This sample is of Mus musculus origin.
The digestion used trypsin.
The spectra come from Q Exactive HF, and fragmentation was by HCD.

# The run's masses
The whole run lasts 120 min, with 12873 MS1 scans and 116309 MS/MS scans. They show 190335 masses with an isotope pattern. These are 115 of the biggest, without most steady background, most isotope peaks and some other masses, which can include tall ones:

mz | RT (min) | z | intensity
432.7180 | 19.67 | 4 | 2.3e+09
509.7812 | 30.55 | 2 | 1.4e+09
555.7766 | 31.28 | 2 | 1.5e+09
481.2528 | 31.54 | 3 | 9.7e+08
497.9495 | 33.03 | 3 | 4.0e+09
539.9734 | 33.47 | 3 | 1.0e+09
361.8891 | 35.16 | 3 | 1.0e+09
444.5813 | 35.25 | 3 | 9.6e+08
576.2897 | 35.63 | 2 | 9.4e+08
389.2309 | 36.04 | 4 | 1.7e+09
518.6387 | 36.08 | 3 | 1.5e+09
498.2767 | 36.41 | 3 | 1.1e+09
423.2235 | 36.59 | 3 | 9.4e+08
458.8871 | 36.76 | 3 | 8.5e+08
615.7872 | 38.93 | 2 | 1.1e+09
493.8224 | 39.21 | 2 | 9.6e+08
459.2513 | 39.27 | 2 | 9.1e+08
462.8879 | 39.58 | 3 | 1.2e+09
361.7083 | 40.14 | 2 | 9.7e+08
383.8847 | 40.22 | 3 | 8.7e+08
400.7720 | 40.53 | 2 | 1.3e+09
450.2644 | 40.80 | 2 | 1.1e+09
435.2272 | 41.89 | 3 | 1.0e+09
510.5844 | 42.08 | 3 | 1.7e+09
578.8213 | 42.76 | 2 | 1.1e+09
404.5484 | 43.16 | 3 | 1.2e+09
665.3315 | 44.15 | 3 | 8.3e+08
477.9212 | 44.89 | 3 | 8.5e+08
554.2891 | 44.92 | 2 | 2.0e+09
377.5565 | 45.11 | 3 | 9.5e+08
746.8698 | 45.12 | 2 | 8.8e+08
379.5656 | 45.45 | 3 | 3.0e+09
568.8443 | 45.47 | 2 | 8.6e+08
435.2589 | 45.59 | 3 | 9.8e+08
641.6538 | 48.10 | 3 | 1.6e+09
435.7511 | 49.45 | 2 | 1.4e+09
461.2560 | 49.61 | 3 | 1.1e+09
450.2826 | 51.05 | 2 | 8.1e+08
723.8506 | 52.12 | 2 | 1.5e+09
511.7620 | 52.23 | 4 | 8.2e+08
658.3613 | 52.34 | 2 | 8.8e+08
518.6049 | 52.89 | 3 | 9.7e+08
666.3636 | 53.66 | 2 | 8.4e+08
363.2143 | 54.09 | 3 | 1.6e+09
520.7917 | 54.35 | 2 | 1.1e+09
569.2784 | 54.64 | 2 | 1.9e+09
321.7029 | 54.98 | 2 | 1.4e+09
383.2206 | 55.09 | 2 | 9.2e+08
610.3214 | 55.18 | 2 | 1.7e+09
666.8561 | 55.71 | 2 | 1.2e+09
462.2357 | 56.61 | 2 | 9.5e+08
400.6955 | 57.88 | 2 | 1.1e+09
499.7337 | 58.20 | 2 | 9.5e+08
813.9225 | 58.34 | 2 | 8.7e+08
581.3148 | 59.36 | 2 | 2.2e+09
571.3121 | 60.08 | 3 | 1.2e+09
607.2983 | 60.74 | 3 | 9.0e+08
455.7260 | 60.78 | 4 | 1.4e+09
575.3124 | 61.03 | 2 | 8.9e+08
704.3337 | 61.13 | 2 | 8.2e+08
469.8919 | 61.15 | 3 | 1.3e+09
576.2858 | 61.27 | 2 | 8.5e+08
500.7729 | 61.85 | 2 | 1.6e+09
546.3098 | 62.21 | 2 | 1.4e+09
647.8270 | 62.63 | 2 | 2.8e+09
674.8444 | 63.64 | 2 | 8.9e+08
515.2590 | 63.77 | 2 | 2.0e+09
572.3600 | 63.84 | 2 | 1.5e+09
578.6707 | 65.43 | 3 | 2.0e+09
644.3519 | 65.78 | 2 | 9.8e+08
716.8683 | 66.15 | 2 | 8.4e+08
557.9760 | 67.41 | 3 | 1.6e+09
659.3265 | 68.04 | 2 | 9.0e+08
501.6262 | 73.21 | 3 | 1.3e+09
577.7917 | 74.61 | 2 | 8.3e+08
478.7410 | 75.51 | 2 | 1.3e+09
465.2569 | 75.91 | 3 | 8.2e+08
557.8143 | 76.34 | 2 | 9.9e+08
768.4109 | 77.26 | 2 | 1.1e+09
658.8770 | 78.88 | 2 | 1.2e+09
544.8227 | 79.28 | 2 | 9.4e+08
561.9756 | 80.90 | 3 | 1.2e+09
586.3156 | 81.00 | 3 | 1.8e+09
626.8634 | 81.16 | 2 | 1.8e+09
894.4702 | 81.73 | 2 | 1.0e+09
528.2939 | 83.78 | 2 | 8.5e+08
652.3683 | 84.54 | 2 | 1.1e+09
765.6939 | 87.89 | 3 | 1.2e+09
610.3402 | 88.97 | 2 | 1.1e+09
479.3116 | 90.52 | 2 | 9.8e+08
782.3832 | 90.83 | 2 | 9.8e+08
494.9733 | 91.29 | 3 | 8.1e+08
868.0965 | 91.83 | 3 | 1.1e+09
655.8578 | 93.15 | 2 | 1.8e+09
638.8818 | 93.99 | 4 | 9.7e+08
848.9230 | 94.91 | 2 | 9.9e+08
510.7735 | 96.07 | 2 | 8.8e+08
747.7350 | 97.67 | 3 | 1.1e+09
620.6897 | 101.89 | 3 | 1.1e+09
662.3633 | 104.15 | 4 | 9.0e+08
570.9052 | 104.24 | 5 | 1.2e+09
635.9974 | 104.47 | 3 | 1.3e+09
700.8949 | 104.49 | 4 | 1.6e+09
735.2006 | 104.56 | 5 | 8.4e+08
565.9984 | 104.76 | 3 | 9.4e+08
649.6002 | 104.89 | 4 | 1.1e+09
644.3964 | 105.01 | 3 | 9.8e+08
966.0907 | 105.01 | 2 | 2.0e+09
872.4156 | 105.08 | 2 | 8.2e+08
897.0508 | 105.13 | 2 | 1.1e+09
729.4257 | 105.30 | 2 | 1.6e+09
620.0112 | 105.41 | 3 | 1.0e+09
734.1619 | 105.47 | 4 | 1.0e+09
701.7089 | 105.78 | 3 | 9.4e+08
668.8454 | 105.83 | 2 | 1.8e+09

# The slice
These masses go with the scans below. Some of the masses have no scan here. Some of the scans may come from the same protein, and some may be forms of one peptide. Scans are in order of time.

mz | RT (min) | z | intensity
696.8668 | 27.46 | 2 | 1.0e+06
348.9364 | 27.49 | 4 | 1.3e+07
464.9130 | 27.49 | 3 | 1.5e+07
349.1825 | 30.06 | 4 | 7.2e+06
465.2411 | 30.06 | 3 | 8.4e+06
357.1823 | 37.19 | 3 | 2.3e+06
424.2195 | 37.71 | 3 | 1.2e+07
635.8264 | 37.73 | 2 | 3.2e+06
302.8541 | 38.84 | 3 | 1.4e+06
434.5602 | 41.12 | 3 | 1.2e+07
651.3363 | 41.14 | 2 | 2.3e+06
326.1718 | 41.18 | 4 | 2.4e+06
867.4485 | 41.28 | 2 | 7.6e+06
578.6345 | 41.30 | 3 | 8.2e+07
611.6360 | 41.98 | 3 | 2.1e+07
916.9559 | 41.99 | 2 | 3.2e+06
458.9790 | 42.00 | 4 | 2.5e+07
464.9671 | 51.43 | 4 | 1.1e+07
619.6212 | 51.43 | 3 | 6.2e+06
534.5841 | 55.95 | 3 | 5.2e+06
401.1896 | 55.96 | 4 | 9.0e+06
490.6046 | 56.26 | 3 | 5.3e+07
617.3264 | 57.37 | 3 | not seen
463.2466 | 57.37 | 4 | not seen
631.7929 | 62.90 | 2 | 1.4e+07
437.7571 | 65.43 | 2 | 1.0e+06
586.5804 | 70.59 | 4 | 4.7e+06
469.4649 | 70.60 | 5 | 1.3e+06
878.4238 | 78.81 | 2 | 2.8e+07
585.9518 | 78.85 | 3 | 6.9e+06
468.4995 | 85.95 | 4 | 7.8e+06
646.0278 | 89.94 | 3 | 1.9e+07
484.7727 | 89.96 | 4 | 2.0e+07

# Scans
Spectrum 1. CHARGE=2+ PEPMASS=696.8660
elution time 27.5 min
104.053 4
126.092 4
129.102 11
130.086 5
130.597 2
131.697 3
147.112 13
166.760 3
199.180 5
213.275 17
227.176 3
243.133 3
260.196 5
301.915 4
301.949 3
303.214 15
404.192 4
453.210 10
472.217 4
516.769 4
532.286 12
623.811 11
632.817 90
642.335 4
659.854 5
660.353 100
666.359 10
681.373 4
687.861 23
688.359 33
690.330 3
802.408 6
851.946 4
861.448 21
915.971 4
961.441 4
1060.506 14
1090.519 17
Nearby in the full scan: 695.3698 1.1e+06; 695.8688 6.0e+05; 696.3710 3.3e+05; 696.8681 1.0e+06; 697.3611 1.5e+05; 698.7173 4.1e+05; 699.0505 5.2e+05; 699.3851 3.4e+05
Putative IDs: {"LIFRESDNDRK": "90%"}
Source protein: Inositol polyphosphate-5-phosphatase A (Inpp5a, Q7TNC9)
What each peak is: 147.112 is y1, 303.214 is y2, 532.286 is y4, 227.176 is b2, 861.448 is b7, 1090.519 is b9, 623.811 is b10 2+, 129.102 is y1-H2O, 130.086 is y1-NH3, 199.180 is a2, 687.861 is precursor-H2O 2+, 688.359 is precursor-NH3 2+

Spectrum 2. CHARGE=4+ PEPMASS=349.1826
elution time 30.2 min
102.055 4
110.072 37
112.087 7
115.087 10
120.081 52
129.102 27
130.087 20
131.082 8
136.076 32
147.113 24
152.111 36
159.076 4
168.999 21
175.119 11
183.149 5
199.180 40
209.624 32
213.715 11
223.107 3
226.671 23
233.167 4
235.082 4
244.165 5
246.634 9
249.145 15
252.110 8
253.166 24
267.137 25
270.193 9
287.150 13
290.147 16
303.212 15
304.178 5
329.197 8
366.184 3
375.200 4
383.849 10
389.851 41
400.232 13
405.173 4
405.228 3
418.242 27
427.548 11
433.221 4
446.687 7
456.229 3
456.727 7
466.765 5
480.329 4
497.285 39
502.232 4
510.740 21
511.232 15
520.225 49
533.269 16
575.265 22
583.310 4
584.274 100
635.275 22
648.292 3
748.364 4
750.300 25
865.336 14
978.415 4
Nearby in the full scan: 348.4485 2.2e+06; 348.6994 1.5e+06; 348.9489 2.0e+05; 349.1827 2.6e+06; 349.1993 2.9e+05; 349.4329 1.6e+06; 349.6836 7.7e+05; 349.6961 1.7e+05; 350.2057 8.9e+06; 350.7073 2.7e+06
Relative to scan 1, the neutral mass is about 0.98 Da heavier. Shared peaks include that scan's y1 and y2. Moved by the same mass: scan 1's y4 to 533.269.
Putative IDs: {"LIFRESDN[Deamidated]DRK": "99%"}
Source protein: Inositol polyphosphate-5-phosphatase A (Inpp5a, Q7TNC9)
What each peak is: 147.113 is y1, 303.212 is y2, 152.111 is y2 2+, 418.242 is y3, 209.624 is y3 2+, 533.269 is y4, 267.137 is y4 2+, 648.292 is y5, 510.740 is y8 2+, 584.274 is y9 2+, 389.851 is y9 3+, 427.548 is y10 3+, 129.102 is y1-H2O, 130.087 is y1-NH3, 400.232 is y3-H2O, 575.265 is y9-H2O 2+, 199.180 is a2, 304.178 is int. FR, 433.221 is int. FRE, 102.055 is Imm-E, 112.087 is Imm-R-NH3, 120.081 is Imm-F

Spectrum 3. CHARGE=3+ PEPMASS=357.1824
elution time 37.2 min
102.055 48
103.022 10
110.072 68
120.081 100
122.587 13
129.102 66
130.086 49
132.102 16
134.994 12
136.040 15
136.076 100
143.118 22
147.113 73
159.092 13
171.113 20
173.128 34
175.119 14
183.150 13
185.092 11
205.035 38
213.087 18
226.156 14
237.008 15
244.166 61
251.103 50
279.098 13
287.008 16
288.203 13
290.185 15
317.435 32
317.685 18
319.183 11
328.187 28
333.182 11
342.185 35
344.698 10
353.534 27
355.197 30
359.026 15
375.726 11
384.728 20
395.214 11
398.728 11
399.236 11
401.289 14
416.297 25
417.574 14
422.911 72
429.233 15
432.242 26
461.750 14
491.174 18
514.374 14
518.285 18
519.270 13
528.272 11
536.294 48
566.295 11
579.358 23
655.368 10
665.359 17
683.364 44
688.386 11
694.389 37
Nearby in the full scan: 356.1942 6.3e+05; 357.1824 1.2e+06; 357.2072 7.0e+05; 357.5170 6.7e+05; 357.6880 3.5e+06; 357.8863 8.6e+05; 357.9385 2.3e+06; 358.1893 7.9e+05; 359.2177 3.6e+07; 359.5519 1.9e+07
Putative IDs: {"PDYDYLRK": "99%"}
Source protein: Casein kinase I isoform gamma-3 (Csnk1g3, Q8C4X2) (or a close relative)
What each peak is: 147.113 is y1, 416.297 is y3, 579.358 is y4, 290.185 is y4 2+, 694.389 is y5, 429.233 is y6 2+, 213.087 is b2, 491.174 is b4, 129.102 is y1-H2O, 130.086 is y1-NH3, 185.092 is a2, 136.076 is Imm-Y

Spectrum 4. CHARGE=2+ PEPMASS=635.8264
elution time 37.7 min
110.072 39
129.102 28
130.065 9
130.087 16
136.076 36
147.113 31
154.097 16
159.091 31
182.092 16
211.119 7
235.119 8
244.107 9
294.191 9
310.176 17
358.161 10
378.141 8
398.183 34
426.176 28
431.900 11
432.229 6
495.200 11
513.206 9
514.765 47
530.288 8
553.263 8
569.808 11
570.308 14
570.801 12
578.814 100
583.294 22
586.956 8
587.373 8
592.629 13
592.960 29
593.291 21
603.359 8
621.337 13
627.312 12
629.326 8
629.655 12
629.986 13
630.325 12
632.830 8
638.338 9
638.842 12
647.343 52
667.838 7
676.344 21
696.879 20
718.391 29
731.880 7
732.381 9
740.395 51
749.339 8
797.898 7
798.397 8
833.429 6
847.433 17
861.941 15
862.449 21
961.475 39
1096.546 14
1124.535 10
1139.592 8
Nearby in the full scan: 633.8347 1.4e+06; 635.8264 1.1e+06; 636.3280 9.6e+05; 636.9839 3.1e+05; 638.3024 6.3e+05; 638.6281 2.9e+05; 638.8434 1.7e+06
Putative IDs: {"ARVYLDENYK": "99%"}
Source protein: Inositol polyphosphate-5-phosphatase A (Inpp5a, Q7TNC9)
What each peak is: 147.113 is y1, 310.176 is y2, 553.263 is y4, 603.359 is b5, 718.391 is b6, 847.433 is b7, 961.475 is b8, 1124.535 is b9, 129.102 is y1-H2O, 130.087 is y1-NH3, 211.119 is b2-NH3, 1096.546 is a9, 627.312 is precursor-NH3 2+, 358.161 is int. LDE, 136.076 is Imm-Y

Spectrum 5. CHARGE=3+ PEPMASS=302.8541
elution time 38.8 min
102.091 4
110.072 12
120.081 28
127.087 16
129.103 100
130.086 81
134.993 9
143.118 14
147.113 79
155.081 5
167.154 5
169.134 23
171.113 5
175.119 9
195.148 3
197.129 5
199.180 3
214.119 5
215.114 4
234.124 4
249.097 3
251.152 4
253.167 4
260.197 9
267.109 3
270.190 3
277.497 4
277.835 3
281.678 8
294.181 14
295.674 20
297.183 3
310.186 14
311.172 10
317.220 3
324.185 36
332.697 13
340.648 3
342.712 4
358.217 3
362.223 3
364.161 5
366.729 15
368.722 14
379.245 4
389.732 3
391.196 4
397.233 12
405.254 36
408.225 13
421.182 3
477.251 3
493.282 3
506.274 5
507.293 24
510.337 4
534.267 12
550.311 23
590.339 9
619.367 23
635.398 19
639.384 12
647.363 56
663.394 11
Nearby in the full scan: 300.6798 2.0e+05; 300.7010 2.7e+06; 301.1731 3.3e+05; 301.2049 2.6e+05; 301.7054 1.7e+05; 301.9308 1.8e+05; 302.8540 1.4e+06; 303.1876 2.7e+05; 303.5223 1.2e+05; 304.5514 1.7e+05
Putative IDs: {"LGPEHIIK": "90%"}
Source protein: E1A-binding protein p400 (Ep400, Q8CHI8)
What each peak is: 147.113 is y1, 260.197 is y2, 510.337 is y4, 639.384 is y5, 368.722 is y6 2+, 397.233 is y7 2+, 171.113 is b2, 534.267 is b5, 129.103 is y1-H2O, 130.086 is y1-NH3, 143.118 is a2, 506.274 is a5, 364.161 is int. PEH, 421.182 is int. GPEH, 110.072 is Imm-H

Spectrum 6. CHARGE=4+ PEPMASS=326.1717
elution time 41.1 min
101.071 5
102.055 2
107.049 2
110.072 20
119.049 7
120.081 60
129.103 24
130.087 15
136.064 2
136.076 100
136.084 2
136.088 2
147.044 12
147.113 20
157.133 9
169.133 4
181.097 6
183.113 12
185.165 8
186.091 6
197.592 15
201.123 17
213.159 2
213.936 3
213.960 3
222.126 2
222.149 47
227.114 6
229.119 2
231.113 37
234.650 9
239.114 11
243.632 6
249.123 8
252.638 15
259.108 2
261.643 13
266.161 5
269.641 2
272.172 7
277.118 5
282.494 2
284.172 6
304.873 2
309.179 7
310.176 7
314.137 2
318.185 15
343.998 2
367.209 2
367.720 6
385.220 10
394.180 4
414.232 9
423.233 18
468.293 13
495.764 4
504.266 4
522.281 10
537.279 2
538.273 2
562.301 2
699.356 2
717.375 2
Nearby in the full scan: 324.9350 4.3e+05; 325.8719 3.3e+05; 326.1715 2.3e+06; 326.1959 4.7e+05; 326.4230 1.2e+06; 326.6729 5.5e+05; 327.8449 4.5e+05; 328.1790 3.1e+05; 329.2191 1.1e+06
Putative IDs: {"EFYQVLHTHK": "99%"}
Source protein: Inositol polyphosphate-5-phosphatase A (Inpp5a, Q7TNC9)
What each peak is: 147.113 is y1, 284.172 is y2, 385.220 is y3, 522.281 is y4, 261.643 is y4 2+, 318.185 is y5 2+, 367.720 is y6 2+, 277.118 is b2, 129.103 is y1-H2O, 130.087 is y1-NH3, 266.161 is y2-H2O, 367.209 is y3-H2O, 504.266 is y4-H2O, 252.638 is y4-H2O 2+, 309.179 is y5-H2O 2+, 423.233 is y7-NH3 2+, 259.108 is b2-H2O, 102.055 is a1, 249.123 is a2, 185.165 is int. VL-CO, 213.159 is int. VL, 239.114 is int. HT, 101.071 is Imm-Q, 110.072 is Imm-H, 120.081 is Imm-F, 136.076 is Imm-Y

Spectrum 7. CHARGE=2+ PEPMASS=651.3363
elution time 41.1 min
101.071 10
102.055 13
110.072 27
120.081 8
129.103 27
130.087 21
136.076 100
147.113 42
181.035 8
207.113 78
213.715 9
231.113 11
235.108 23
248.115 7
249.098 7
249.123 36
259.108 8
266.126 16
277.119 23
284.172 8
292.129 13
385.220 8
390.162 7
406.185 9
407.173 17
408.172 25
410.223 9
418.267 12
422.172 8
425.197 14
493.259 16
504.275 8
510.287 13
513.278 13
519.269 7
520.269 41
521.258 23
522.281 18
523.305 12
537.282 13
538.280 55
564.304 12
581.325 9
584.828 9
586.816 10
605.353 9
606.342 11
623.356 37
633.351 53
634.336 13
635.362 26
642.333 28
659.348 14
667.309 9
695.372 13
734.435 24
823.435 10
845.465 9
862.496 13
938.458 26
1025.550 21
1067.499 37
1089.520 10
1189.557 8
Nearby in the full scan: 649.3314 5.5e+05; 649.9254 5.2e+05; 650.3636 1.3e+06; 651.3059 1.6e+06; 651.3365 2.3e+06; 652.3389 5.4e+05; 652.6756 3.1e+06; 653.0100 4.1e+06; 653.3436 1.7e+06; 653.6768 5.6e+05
Same neutral mass as scan 6, in a different charge state and at about the same time. The peaks in common include that scan's b2, y1, y2, y3 and y4.
Putative IDs: {"EFYQVLHTHK": "99%"}
Source protein: Inositol polyphosphate-5-phosphatase A (Inpp5a, Q7TNC9)
What each peak is: 147.113 is y1, 284.172 is y2, 385.220 is y3, 522.281 is y4, 635.362 is y5, 734.435 is y6, 862.496 is y7, 1025.550 is y8, 513.278 is y8 2+, 586.816 is y9 2+, 277.119 is b2, 667.309 is b5, 129.103 is y1-H2O, 130.087 is y1-NH3, 504.275 is y4-H2O, 845.465 is y7-NH3, 259.108 is b2-H2O, 422.172 is b3-H2O, 102.055 is a1, 249.123 is a2, 642.333 is precursor-H2O 2+, 101.071 is Imm-Q, 110.072 is Imm-H, 120.081 is Imm-F, 136.076 is Imm-Y

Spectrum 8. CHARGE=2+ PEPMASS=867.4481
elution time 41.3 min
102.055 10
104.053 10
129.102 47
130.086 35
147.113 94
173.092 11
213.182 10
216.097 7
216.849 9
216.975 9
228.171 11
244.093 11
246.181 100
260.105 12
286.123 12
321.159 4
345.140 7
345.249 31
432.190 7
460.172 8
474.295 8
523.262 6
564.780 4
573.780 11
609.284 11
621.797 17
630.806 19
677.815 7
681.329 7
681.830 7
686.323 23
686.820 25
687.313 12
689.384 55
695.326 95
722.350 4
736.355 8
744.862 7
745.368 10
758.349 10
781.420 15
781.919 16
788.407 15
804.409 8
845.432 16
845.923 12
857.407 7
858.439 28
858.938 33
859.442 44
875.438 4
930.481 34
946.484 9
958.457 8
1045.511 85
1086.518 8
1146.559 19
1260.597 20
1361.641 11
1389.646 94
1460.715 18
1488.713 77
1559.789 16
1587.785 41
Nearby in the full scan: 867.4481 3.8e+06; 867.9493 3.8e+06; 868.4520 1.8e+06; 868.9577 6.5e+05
Putative IDs: {"ATMQTVRAADTNEVVK": "95%"}
Source protein: Inositol polyphosphate-5-phosphatase A (Inpp5a, Q7TNC9)
What each peak is: 147.113 is y1, 246.181 is y2, 345.249 is y3, 474.295 is y4, 689.384 is y6, 804.409 is y7, 875.438 is y8, 946.484 is y9, 173.092 is b2, 432.190 is b4, 788.407 is b7, 859.442 is b8, 930.481 is b9, 1045.511 is b10, 523.262 is b10 2+, 1146.559 is b11, 573.780 is b11 2+, 1260.597 is b12, 630.806 is b12 2+, 1389.646 is b13, 695.326 is b13 2+, 1488.713 is b14, 744.862 is b14 2+, 1587.785 is b15, 129.102 is y1-H2O, 130.086 is y1-NH3, 228.171 is y2-H2O, 286.123 is b3-H2O, 564.780 is b11-H2O 2+, 621.797 is b12-H2O 2+, 686.323 is b13-H2O 2+, 686.820 is b13-NH3 2+, 736.355 is b14-NH3 2+, 1361.641 is a13, 1460.715 is a14, 1559.789 is a15, 858.439 is precursor-H2O 2+, 858.938 is precursor-NH3 2+, 216.097 is int. TN, 244.093 is int. NE, 260.105 is int. MQ, 345.140 is int. TNE, 102.055 is Imm-E, 104.053 is Imm-M, 745.368 is b14 2+ iso1

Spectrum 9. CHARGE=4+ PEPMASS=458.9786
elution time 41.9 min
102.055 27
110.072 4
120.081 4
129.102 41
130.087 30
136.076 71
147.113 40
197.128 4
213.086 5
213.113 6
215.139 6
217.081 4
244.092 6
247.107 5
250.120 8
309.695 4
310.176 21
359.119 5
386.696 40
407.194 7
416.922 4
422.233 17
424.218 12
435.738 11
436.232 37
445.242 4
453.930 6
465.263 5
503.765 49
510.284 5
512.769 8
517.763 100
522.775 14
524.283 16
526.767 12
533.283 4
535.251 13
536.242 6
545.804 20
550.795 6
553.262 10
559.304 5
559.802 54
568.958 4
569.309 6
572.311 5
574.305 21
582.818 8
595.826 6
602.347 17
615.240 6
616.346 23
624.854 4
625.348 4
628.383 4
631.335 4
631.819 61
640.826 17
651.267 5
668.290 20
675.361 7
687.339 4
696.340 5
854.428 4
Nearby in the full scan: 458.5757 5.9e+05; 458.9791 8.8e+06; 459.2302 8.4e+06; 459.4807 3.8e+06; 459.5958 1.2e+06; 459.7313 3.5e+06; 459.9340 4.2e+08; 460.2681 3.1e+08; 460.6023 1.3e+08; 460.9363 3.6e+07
Against scan 4, this peptide measures about 562.25 Da heavier. Recurring here: scan 4's y1, y2 and y4.
Putative IDs: {"EYNRARVYLDENYK": "99%"}
Source protein: Inositol polyphosphate-5-phosphatase A (Inpp5a, Q7TNC9)
What each peak is: 147.113 is y1, 310.176 is y2, 424.218 is y3, 553.262 is y4, 668.290 is y5, 526.767 is b8 2+, 640.826 is b10 2+, 129.102 is y1-H2O, 130.087 is y1-NH3, 407.194 is y3-NH3, 535.251 is y4-H2O, 651.267 is y5-NH3, 386.696 is b6-H2O 2+, 436.232 is b7-H2O 2+, 517.763 is b8-H2O 2+, 574.305 is b9-H2O 2+, 631.819 is b10-H2O 2+, 696.340 is b11-H2O 2+, 102.055 is a1, 244.092 is int. EN, 359.119 is int. DEN, 136.076 is Imm-Y

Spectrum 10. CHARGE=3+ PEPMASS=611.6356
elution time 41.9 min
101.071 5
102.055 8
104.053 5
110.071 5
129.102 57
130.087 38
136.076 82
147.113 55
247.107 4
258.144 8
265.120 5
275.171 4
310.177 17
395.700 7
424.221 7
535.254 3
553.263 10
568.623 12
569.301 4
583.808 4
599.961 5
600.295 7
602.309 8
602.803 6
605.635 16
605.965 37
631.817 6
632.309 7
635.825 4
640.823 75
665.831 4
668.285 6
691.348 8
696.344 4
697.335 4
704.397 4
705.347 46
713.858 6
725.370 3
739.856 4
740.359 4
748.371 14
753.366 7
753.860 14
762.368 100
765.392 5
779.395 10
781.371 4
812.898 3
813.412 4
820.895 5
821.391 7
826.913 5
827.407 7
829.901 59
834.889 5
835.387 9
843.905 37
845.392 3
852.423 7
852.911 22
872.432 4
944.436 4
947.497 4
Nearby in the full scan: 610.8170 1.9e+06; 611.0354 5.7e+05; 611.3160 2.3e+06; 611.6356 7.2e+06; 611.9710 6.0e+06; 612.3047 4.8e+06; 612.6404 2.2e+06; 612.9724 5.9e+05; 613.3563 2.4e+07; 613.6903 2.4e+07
Same neutral mass as scan 9, at another charge and at about the same time. Recurring here: that scan's b10 2+, y1, y2, y3, y4 and y5.
Putative IDs: {"EYNRARVYLDENYK": "99%"}
Source protein: Inositol polyphosphate-5-phosphatase A (Inpp5a, Q7TNC9)
What each peak is: 147.113 is y1, 310.177 is y2, 424.221 is y3, 553.263 is y4, 668.285 is y5, 781.371 is y6, 944.436 is y7, 635.825 is y10 2+, 852.423 is y13 2+, 568.623 is y13 3+, 395.700 is b6 2+, 640.823 is b10 2+, 705.347 is b11 2+, 762.368 is b12 2+, 843.905 is b13 2+, 129.102 is y1-H2O, 130.087 is y1-NH3, 535.254 is y4-H2O, 872.432 is b7-NH3, 631.817 is b10-H2O 2+, 632.309 is b10-NH3 2+, 696.344 is b11-H2O 2+, 753.366 is b12-H2O 2+, 753.860 is b12-NH3 2+, 834.889 is b13-H2O 2+, 835.387 is b13-NH3 2+, 102.055 is a1, 265.120 is a2, 605.635 is precursor-H2O 3+, 605.965 is precursor-NH3 3+, 136.076 is Imm-Y

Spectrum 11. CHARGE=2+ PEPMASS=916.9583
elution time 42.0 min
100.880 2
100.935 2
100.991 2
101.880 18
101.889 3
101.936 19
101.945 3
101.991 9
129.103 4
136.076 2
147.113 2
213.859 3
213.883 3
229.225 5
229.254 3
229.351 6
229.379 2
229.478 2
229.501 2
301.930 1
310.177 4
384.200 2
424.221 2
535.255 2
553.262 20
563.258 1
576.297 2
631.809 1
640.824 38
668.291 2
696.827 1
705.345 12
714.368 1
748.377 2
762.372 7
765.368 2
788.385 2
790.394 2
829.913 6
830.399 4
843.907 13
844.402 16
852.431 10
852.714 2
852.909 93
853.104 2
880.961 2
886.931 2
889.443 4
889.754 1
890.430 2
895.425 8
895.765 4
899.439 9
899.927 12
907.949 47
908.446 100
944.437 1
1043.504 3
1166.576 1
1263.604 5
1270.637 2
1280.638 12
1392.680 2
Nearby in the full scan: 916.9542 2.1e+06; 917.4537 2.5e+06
Same neutral mass as scan 9, at another charge and at about the same time. Shared peaks include scan 9's b10 2+, y1, y2, y3, y4 and y5.
Putative IDs: {"EYNRARVYLDENYK": "90%"}
Source protein: Inositol polyphosphate-5-phosphatase A (Inpp5a, Q7TNC9)
What each peak is: 147.113 is y1, 310.177 is y2, 424.221 is y3, 553.262 is y4, 668.291 is y5, 944.437 is y7, 1043.504 is y8, 1270.637 is y10, 852.431 is y13 2+, 563.258 is b4, 790.394 is b6, 1280.638 is b10, 640.824 is b10 2+, 705.345 is b11 2+, 762.372 is b12 2+, 843.907 is b13 2+, 129.103 is y1-H2O, 535.255 is y4-H2O, 1263.604 is b10-NH3, 696.827 is b11-NH3 2+, 907.949 is precursor-H2O 2+, 908.446 is precursor-NH3 2+, 136.076 is Imm-Y, 844.402 is b13 2+ iso1

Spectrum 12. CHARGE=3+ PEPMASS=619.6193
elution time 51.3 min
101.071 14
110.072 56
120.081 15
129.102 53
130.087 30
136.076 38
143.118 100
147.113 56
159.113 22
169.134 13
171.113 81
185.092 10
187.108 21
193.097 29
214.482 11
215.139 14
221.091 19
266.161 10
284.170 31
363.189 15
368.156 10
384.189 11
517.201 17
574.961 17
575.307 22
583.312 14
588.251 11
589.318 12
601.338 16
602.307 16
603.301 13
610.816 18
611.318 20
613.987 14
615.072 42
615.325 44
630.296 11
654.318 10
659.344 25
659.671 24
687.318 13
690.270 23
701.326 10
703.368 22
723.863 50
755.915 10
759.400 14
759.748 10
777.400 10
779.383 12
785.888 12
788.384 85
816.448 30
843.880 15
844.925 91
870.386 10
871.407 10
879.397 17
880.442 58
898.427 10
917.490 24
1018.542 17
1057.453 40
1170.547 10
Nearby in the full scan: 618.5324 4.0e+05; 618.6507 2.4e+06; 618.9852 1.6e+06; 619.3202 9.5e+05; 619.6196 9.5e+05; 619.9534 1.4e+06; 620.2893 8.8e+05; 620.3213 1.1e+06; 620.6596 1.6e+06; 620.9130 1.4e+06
Putative IDs: {"VATYDHIGPNVCMGDHK": "99%"}
Source protein: Inositol polyphosphate-5-phosphatase A (Inpp5a, Q7TNC9)
What each peak is: 147.113 is y1, 284.170 is y2, 690.270 is y6, 1057.453 is y10, 1170.547 is y11, 843.880 is y15 2+, 879.397 is y16 2+, 171.113 is b2, 687.318 is b6, 701.326 is b13 2+, 129.102 is y1-H2O, 130.087 is y1-NH3, 266.161 is y2-H2O, 870.386 is y16-H2O 2+, 143.118 is a2, 110.072 is Imm-H, 136.076 is Imm-Y

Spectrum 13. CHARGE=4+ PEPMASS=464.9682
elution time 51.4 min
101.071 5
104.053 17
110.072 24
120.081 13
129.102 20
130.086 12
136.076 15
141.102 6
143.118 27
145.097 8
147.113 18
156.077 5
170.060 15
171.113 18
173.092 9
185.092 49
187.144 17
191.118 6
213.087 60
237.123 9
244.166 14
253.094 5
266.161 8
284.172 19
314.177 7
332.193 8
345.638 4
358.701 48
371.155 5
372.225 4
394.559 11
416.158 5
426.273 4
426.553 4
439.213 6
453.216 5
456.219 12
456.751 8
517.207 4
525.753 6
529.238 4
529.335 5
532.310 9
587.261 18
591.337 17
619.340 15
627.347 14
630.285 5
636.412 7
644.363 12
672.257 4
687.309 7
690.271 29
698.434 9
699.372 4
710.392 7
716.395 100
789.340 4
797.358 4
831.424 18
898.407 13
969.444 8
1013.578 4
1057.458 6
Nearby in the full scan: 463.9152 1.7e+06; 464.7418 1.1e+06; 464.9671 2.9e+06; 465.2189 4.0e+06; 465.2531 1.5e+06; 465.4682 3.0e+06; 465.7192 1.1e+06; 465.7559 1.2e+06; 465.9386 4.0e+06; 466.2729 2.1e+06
The same neutral mass as scan 12, at another charge and at about the same time. The peaks in common include scan 12's b2, b6, y1, y2, y6 and y10.
Putative IDs: {"VATYDHIGPNVCMGDHK": "99%"}
Source protein: Inositol polyphosphate-5-phosphatase A (Inpp5a, Q7TNC9)
What each peak is: 147.113 is y1, 284.172 is y2, 456.219 is y4, 587.261 is y5, 690.271 is y6, 345.638 is y6 2+, 789.340 is y7, 1057.458 is y10, 171.113 is b2, 687.309 is b6, 129.102 is y1-H2O, 130.086 is y1-NH3, 266.161 is y2-H2O, 672.257 is y6-H2O, 525.753 is b10-H2O 2+, 143.118 is a2, 244.166 is a3, 416.158 is int. YDH, 517.207 is int. TYDH, 529.238 is int. YDHI, 104.053 is Imm-M, 110.072 is Imm-H, 136.076 is Imm-Y

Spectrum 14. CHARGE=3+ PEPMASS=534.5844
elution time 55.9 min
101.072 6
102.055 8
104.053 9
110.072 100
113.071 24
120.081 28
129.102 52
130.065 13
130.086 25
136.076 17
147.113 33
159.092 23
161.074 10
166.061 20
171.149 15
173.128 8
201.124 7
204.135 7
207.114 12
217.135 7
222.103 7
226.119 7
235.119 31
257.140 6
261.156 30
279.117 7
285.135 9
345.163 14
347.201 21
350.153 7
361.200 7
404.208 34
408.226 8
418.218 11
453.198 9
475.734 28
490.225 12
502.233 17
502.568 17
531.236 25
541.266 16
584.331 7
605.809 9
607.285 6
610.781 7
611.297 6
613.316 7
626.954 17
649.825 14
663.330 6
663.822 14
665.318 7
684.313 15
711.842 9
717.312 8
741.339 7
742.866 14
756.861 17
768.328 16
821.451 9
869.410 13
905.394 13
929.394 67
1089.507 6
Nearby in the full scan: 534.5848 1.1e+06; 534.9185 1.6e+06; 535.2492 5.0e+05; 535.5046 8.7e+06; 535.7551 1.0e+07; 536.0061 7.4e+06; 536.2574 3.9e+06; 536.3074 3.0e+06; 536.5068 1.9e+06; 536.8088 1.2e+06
Putative IDs: {"PHFMALHCQEFGGK": "99%"}
Source protein: Inositol polyphosphate-5-phosphatase A (Inpp5a, Q7TNC9)
What each peak is: 147.113 is y1, 204.135 is y2, 261.156 is y3, 408.226 is y4, 665.318 is y6, 768.328 is y7, 905.394 is y8, 453.198 is y8 2+, 1089.507 is y10, 610.781 is y11 2+, 684.313 is y12 2+, 502.233 is y13 3+, 235.119 is b2, 129.102 is y1-H2O, 130.086 is y1-NH3, 350.153 is int. FMA, 101.072 is Imm-Q, 102.055 is Imm-E, 104.053 is Imm-M, 110.072 is Imm-H, 120.081 is Imm-F, 502.568 is y13 3+ iso1

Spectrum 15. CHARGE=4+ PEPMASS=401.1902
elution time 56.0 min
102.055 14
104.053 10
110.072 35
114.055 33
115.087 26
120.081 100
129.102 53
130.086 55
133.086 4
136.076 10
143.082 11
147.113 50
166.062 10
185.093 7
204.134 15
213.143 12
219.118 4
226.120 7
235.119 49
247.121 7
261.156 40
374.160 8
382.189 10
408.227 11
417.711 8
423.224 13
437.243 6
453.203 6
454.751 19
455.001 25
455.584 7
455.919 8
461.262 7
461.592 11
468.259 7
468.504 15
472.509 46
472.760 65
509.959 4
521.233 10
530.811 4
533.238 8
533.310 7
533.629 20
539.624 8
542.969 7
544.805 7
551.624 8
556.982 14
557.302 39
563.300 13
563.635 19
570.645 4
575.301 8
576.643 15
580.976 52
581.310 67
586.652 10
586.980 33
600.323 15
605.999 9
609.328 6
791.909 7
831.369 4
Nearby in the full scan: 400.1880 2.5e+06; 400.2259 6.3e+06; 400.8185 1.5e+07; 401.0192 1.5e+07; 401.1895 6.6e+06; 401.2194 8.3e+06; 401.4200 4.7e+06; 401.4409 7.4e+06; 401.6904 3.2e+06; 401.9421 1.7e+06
Same neutral mass as scan 14, in a different charge state and at about the same time. Recurring here: scan 14's b2, y1, y2, y3, y4 and y8 2+.
Putative IDs: {"PHFMALHCQEFGGK": "99%"}
Source protein: Inositol polyphosphate-5-phosphatase A (Inpp5a, Q7TNC9)
What each peak is: 147.113 is y1, 204.134 is y2, 261.156 is y3, 408.227 is y4, 453.203 is y8 2+, 235.119 is b2, 382.189 is b3, 417.711 is b7 2+, 533.238 is b9 2+, 129.102 is y1-H2O, 130.086 is y1-NH3, 102.055 is Imm-E, 104.053 is Imm-M, 110.072 is Imm-H, 120.081 is Imm-F

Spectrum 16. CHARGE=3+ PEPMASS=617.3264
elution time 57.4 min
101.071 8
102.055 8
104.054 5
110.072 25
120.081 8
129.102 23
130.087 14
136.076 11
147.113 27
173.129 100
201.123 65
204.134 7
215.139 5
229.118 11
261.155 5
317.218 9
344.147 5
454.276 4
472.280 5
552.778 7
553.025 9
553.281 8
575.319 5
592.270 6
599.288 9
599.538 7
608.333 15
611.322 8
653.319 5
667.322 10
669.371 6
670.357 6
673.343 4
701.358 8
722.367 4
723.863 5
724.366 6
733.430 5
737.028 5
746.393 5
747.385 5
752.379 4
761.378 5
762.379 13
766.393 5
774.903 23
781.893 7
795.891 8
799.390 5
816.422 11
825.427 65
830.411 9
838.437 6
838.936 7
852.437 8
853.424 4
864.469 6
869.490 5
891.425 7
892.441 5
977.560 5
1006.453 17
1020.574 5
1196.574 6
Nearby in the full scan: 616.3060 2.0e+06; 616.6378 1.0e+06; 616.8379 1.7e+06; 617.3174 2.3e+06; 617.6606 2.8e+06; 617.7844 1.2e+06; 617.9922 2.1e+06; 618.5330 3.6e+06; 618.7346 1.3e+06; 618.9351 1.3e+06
Putative IDs: {"SLTGTARYMSINTHLGK": "99%"}
Source protein: Casein kinase I isoform gamma-3 (Csnk1g3, Q8C4X2) (or a close relative)
What each peak is: 147.113 is y1, 204.134 is y2, 317.218 is y3, 454.276 is y4, 669.371 is y6, 869.490 is y8, 746.393 is y13 2+, 774.903 is y14 2+, 825.427 is y15 2+, 201.123 is b2, 852.437 is b16 2+, 129.102 is y1-H2O, 130.087 is y1-NH3, 766.393 is y14-NH3 2+, 816.422 is y15-H2O 2+, 670.357 is b7-NH3, 173.129 is a2, 611.322 is precursor-H2O 3+, 215.139 is int. LT, 104.054 is Imm-M, 110.072 is Imm-H, 136.076 is Imm-Y

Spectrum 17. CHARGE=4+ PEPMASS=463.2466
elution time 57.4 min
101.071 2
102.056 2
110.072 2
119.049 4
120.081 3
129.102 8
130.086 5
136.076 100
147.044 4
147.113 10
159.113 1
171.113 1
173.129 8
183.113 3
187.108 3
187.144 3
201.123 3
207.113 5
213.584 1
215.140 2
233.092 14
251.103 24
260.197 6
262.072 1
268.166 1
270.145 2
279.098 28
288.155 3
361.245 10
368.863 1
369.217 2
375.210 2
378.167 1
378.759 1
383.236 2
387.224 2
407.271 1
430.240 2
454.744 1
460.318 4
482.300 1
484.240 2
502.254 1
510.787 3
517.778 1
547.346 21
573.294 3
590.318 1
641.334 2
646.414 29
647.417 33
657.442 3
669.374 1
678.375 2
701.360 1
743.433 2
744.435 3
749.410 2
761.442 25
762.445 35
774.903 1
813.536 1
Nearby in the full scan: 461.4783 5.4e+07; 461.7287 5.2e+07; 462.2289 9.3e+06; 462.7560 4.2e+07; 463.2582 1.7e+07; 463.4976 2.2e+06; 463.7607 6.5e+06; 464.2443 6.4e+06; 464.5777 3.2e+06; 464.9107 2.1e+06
Same neutral mass as scan 16, at another charge and at about the same time. Shared peaks include scan 16's b2, y1, y6 and y14 2+.
Putative IDs: {"SLTGTARYMSINTHLGK": "90%"}
Source protein: Casein kinase I isoform gamma-3 (Csnk1g3, Q8C4X2) (or a close relative)
What each peak is: 147.113 is y1, 159.113 is y3 2+, 669.374 is y6, 774.903 is y14 2+, 201.123 is b2, 129.102 is y1-H2O, 130.086 is y1-NH3, 187.108 is y2-NH3, 573.294 is y10-H2O 2+, 183.113 is b2-H2O, 173.129 is a2, 110.072 is Imm-H, 136.076 is Imm-Y
Looks chimeric with: YDVSVTLK/2 at m/z 462.76, with 260.197 is y2, 279.098 is b2, 361.245 is y3, 378.167 is b3, 547.346 is y5, 646.414 is y6, 761.442 is y7

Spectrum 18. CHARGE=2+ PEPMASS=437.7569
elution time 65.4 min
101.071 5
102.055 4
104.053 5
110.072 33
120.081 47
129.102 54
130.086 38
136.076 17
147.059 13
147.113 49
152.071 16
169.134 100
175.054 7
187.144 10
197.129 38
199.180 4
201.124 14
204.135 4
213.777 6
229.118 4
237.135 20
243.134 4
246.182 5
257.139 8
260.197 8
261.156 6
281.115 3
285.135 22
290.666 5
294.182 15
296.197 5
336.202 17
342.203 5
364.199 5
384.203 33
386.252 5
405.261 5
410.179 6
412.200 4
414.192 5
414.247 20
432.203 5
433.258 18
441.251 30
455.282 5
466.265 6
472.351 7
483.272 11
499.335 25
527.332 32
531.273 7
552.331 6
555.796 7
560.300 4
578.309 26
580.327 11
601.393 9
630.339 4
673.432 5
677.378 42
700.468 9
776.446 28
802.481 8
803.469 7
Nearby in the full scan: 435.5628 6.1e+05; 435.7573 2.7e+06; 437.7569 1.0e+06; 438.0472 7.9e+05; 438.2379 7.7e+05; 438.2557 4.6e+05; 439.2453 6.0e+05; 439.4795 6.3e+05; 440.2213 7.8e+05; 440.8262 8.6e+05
Putative IDs: {"ACVELLVK": "90%"}
Source protein: Ankyrin repeat and IBR domain-containing protein 1 (Ankib1, Q6ZPS6)
What each peak is: 147.113 is y1, 246.182 is y2, 472.351 is y4, 601.393 is y5, 700.468 is y6, 803.469 is y7, 175.054 is b2, 129.102 is y1-H2O, 130.086 is y1-NH3, 147.059 is a2, 102.055 is Imm-E

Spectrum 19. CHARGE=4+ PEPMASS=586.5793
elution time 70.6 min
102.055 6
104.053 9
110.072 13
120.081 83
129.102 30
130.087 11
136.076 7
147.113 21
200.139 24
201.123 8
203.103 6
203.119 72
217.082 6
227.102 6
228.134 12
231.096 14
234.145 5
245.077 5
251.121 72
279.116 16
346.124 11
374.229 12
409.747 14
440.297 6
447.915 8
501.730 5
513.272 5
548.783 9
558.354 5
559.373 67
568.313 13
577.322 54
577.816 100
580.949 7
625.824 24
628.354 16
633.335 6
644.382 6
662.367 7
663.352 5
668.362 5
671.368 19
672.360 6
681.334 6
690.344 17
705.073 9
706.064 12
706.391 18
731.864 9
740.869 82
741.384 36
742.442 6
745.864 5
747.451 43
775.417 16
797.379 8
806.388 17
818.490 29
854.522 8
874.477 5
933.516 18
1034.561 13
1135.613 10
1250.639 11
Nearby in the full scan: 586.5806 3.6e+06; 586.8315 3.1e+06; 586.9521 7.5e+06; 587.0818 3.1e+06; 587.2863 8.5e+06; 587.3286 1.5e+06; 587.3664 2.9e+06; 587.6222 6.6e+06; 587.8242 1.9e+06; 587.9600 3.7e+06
Putative IDs: {"NLIYRDVKPENFLIGRPGNK": "90%"}
Source protein: Casein kinase I isoform gamma-3 (Csnk1g3, Q8C4X2)
What each peak is: 147.113 is y1, 628.354 is y6, 854.522 is y8, 671.368 is y12 2+, 447.915 is y12 3+, 668.362 is y17 3+, 706.064 is y18 3+, 228.134 is b2, 775.417 is b6, 874.477 is b7, 129.102 is y1-H2O, 130.087 is y1-NH3, 662.367 is y12-H2O 2+, 663.352 is b11-NH3 2+, 200.139 is a2, 440.297 is int. LIGR, 102.055 is Imm-E, 120.081 is Imm-F, 136.076 is Imm-Y
Looks chimeric with: FMTEDTTDAPFRLSK/3 at m/z 586.95, with 234.145 is y2, 279.116 is b2, 747.451 is y6, 818.490 is y7, 933.516 is y8, 1034.561 is y9, 1135.613 is y10, 1250.639 is y11

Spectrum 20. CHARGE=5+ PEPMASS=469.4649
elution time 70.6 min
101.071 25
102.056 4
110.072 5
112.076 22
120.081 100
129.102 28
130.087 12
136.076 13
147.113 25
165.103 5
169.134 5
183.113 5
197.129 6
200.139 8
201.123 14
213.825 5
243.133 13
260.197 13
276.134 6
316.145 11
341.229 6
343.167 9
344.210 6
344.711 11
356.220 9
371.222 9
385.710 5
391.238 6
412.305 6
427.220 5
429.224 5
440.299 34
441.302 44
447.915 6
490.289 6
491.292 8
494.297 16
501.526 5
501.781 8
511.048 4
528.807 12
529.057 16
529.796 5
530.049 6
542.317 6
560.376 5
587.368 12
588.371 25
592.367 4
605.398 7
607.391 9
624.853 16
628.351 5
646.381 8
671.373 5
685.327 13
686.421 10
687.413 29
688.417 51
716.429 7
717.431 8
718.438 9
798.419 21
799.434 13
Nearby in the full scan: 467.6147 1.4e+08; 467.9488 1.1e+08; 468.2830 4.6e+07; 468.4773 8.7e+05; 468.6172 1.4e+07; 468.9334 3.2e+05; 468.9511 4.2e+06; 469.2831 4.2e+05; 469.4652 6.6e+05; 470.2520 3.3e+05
Same neutral mass as scan 19, in a different charge state and at about the same time. Recurring here: that scan's y1, y6, y12 2+ and y12 3+.
Putative IDs: {"NLIYRDVKPENFLIGRPGNK": "60%", "something unlisted": "40%"}
Source protein: Casein kinase I isoform gamma-3 (Csnk1g3, Q8C4X2), if the peptide is right
What each peak is: 147.113 is y1, 628.351 is y6, 371.222 is y7 2+, 671.373 is y12 2+, 447.915 is y12 3+, 501.781 is b8 2+, 129.102 is y1-H2O, 130.087 is y1-NH3, 429.224 is b7-NH3 2+, 200.139 is a2, 440.299 is int. LIGR, 102.056 is Imm-E, 120.081 is Imm-F, 136.076 is Imm-Y

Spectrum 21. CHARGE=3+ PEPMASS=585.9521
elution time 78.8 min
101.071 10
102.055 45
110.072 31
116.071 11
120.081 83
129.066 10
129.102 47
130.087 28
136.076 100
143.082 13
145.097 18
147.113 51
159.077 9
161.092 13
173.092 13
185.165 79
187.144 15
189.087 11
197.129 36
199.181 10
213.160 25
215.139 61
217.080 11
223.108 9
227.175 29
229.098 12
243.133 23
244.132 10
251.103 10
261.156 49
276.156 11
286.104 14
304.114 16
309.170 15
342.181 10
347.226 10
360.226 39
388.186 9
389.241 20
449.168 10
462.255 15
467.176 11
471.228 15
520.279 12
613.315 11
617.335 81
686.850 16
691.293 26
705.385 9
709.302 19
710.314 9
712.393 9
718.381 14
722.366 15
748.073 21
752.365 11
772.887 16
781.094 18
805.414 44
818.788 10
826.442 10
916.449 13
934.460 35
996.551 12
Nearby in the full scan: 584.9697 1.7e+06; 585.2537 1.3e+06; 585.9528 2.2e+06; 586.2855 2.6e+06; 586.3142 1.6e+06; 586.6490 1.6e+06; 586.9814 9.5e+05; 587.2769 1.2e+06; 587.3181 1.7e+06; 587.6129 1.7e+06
Putative IDs: {"EIYSDTLESTPMLEK": "99%"}
Source protein: Inositol polyphosphate-5-phosphatase A (Inpp5a, Q7TNC9)
What each peak is: 147.113 is y1, 276.156 is y2, 389.241 is y3, 520.279 is y4, 617.335 is y5, 309.170 is y5 2+, 718.381 is y6, 805.414 is y7, 934.460 is y8, 243.133 is b2, 709.302 is b6, 129.102 is y1-H2O, 130.087 is y1-NH3, 916.449 is y8-H2O, 388.186 is b3-H2O, 691.293 is b6-H2O, 102.055 is a1, 215.139 is a2, 161.092 is int. ST-CO, 189.087 is int. ST, 217.080 is int. DT, 223.108 is int. YS-CO, 251.103 is int. YS, 286.104 is int. SDT-H2O, 304.114 is int. SDT, 467.176 is int. YSDT, 471.228 is int. PMLE, 136.076 is Imm-Y

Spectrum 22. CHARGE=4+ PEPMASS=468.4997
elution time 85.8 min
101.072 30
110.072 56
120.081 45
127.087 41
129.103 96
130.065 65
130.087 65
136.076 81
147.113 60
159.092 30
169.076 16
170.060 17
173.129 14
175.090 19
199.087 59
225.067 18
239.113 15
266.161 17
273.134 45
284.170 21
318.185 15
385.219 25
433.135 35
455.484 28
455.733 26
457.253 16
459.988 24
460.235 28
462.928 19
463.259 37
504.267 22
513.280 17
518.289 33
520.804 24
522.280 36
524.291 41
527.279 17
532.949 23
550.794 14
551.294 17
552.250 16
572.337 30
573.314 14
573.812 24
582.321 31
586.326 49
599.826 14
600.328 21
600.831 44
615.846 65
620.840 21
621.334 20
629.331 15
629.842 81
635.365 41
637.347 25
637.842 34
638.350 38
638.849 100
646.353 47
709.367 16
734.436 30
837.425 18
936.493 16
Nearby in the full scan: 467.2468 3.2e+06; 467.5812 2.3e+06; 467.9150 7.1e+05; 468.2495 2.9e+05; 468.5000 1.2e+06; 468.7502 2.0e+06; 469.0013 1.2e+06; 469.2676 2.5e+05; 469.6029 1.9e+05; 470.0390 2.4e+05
Against scan 7, this peptide measures about 569.31 Da heavier. Recurring here: that scan's y1, y2, y3, y4, y5, y6 and y8 2+.
Putative IDs: {"NWLREFYQVLHTHK": "99%"}
Source protein: Inositol polyphosphate-5-phosphatase A (Inpp5a, Q7TNC9)
What each peak is: 147.113 is y1, 284.170 is y2, 385.219 is y3, 522.280 is y4, 635.365 is y5, 318.185 is y5 2+, 734.436 is y6, 513.280 is y8 2+, 524.291 is y12 3+, 129.103 is y1-H2O, 130.087 is y1-NH3, 266.161 is y2-H2O, 504.267 is y4-H2O, 273.134 is a2, 101.072 is Imm-Q, 110.072 is Imm-H, 120.081 is Imm-F, 136.076 is Imm-Y, 159.092 is Imm-W

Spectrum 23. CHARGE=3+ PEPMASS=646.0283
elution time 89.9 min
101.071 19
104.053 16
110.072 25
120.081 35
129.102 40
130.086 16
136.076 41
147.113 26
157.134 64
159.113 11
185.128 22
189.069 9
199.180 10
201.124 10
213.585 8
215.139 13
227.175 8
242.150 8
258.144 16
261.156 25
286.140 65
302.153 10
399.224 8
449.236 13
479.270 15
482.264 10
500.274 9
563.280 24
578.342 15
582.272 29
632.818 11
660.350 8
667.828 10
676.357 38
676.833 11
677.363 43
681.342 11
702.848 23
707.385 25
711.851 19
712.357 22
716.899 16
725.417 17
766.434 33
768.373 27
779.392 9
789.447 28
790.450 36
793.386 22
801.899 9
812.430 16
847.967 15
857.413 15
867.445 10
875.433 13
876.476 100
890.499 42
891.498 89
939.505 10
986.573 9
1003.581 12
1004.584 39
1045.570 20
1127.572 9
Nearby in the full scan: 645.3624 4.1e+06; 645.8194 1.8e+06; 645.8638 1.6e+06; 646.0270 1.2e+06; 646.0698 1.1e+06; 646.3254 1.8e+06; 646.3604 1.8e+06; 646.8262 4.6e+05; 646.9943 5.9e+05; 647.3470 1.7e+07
Putative IDs: {"ALGYVLDRIIDQRFEK": "90%"}
Source protein: Inositol polyphosphate-5-phosphatase A (Inpp5a, Q7TNC9)
What each peak is: 147.113 is y1, 707.385 is y5, 716.899 is y11 2+, 766.434 is y12 2+, 847.967 is y13 2+, 876.476 is y14 2+, 185.128 is b2, 242.150 is b3, 129.102 is y1-H2O, 130.086 is y1-NH3, 258.144 is y2-H2O, 157.134 is a2, 101.071 is Imm-Q, 120.081 is Imm-F, 136.076 is Imm-Y

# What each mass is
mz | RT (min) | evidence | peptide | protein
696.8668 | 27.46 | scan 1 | LIFRESDNDRK | Inpp5a
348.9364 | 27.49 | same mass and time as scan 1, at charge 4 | LIFRESDNDRK | Inpp5a
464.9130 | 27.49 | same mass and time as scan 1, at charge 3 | LIFRESDNDRK | Inpp5a
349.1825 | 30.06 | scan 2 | LIFRESDN[Deamidated]DRK | Inpp5a
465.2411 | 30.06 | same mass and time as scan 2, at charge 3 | LIFRESDN[Deamidated]DRK | Inpp5a
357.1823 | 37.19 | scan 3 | PDYDYLRK | Csnk1g3 (or a close relative)
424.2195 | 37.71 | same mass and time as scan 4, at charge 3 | ARVYLDENYK | Inpp5a
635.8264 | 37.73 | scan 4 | ARVYLDENYK | Inpp5a
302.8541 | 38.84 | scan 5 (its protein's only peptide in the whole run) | LGPEHIIK | Ep400 (rests on one peptide)
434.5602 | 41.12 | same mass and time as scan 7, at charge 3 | EFYQVLHTHK | Inpp5a
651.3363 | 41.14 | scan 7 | EFYQVLHTHK | Inpp5a
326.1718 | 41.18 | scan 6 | EFYQVLHTHK | Inpp5a
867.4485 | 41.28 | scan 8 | ATMQTVRAADTNEVVK | Inpp5a
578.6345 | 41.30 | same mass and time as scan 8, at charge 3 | ATMQTVRAADTNEVVK | Inpp5a
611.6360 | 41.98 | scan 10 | EYNRARVYLDENYK | Inpp5a
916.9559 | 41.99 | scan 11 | EYNRARVYLDENYK | Inpp5a
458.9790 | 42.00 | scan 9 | EYNRARVYLDENYK | Inpp5a
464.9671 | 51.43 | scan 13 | VATYDHIGPNVCMGDHK | Inpp5a
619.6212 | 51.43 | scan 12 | VATYDHIGPNVCMGDHK | Inpp5a
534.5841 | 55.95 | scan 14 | PHFMALHCQEFGGK | Inpp5a
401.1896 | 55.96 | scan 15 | PHFMALHCQEFGGK | Inpp5a
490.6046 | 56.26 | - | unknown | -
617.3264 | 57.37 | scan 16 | SLTGTARYMSINTHLGK | Csnk1g3 (or a close relative)
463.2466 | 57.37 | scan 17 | SLTGTARYMSINTHLGK | Csnk1g3 (or a close relative)
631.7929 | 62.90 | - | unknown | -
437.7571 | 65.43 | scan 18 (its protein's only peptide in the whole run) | ACVELLVK | Ankib1 (rests on one peptide)
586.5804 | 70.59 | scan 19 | NLIYRDVKPENFLIGRPGNK | Csnk1g3
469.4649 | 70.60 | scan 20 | NLIYRDVKPENFLIGRPGNK (uncertain) | Csnk1g3, if the peptide is right
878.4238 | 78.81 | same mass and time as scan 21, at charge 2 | EIYSDTLESTPMLEK | Inpp5a
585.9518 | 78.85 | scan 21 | EIYSDTLESTPMLEK | Inpp5a
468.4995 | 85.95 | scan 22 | NWLREFYQVLHTHK | Inpp5a
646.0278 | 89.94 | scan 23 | ALGYVLDRIIDQRFEK | Inpp5a
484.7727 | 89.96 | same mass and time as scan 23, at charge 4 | ALGYVLDRIIDQRFEK | Inpp5a

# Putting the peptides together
- Scans 1, 2, 4, 6, 7, 8, 9, 10, 11, 12, 13, 14, 15, 21, 22 and 23: 10 peptides of Inositol polyphosphate-5-phosphatase A (Inpp5a, Q7TNC9). These scans cover residues 32-59, 83-96, 134-148, 209-224, 250-276 and 370-386 of its 412 residues.
- Scans 3, 16, 17 and 19: 3 peptides of Casein kinase I isoform gamma-3 (Csnk1g3, Q8C4X2). These scans cover residues 157-176, 208-224 and 300-307 of its 424 residues. 2 of the peptides could also come from a close relative. Scan 20 may belong here too.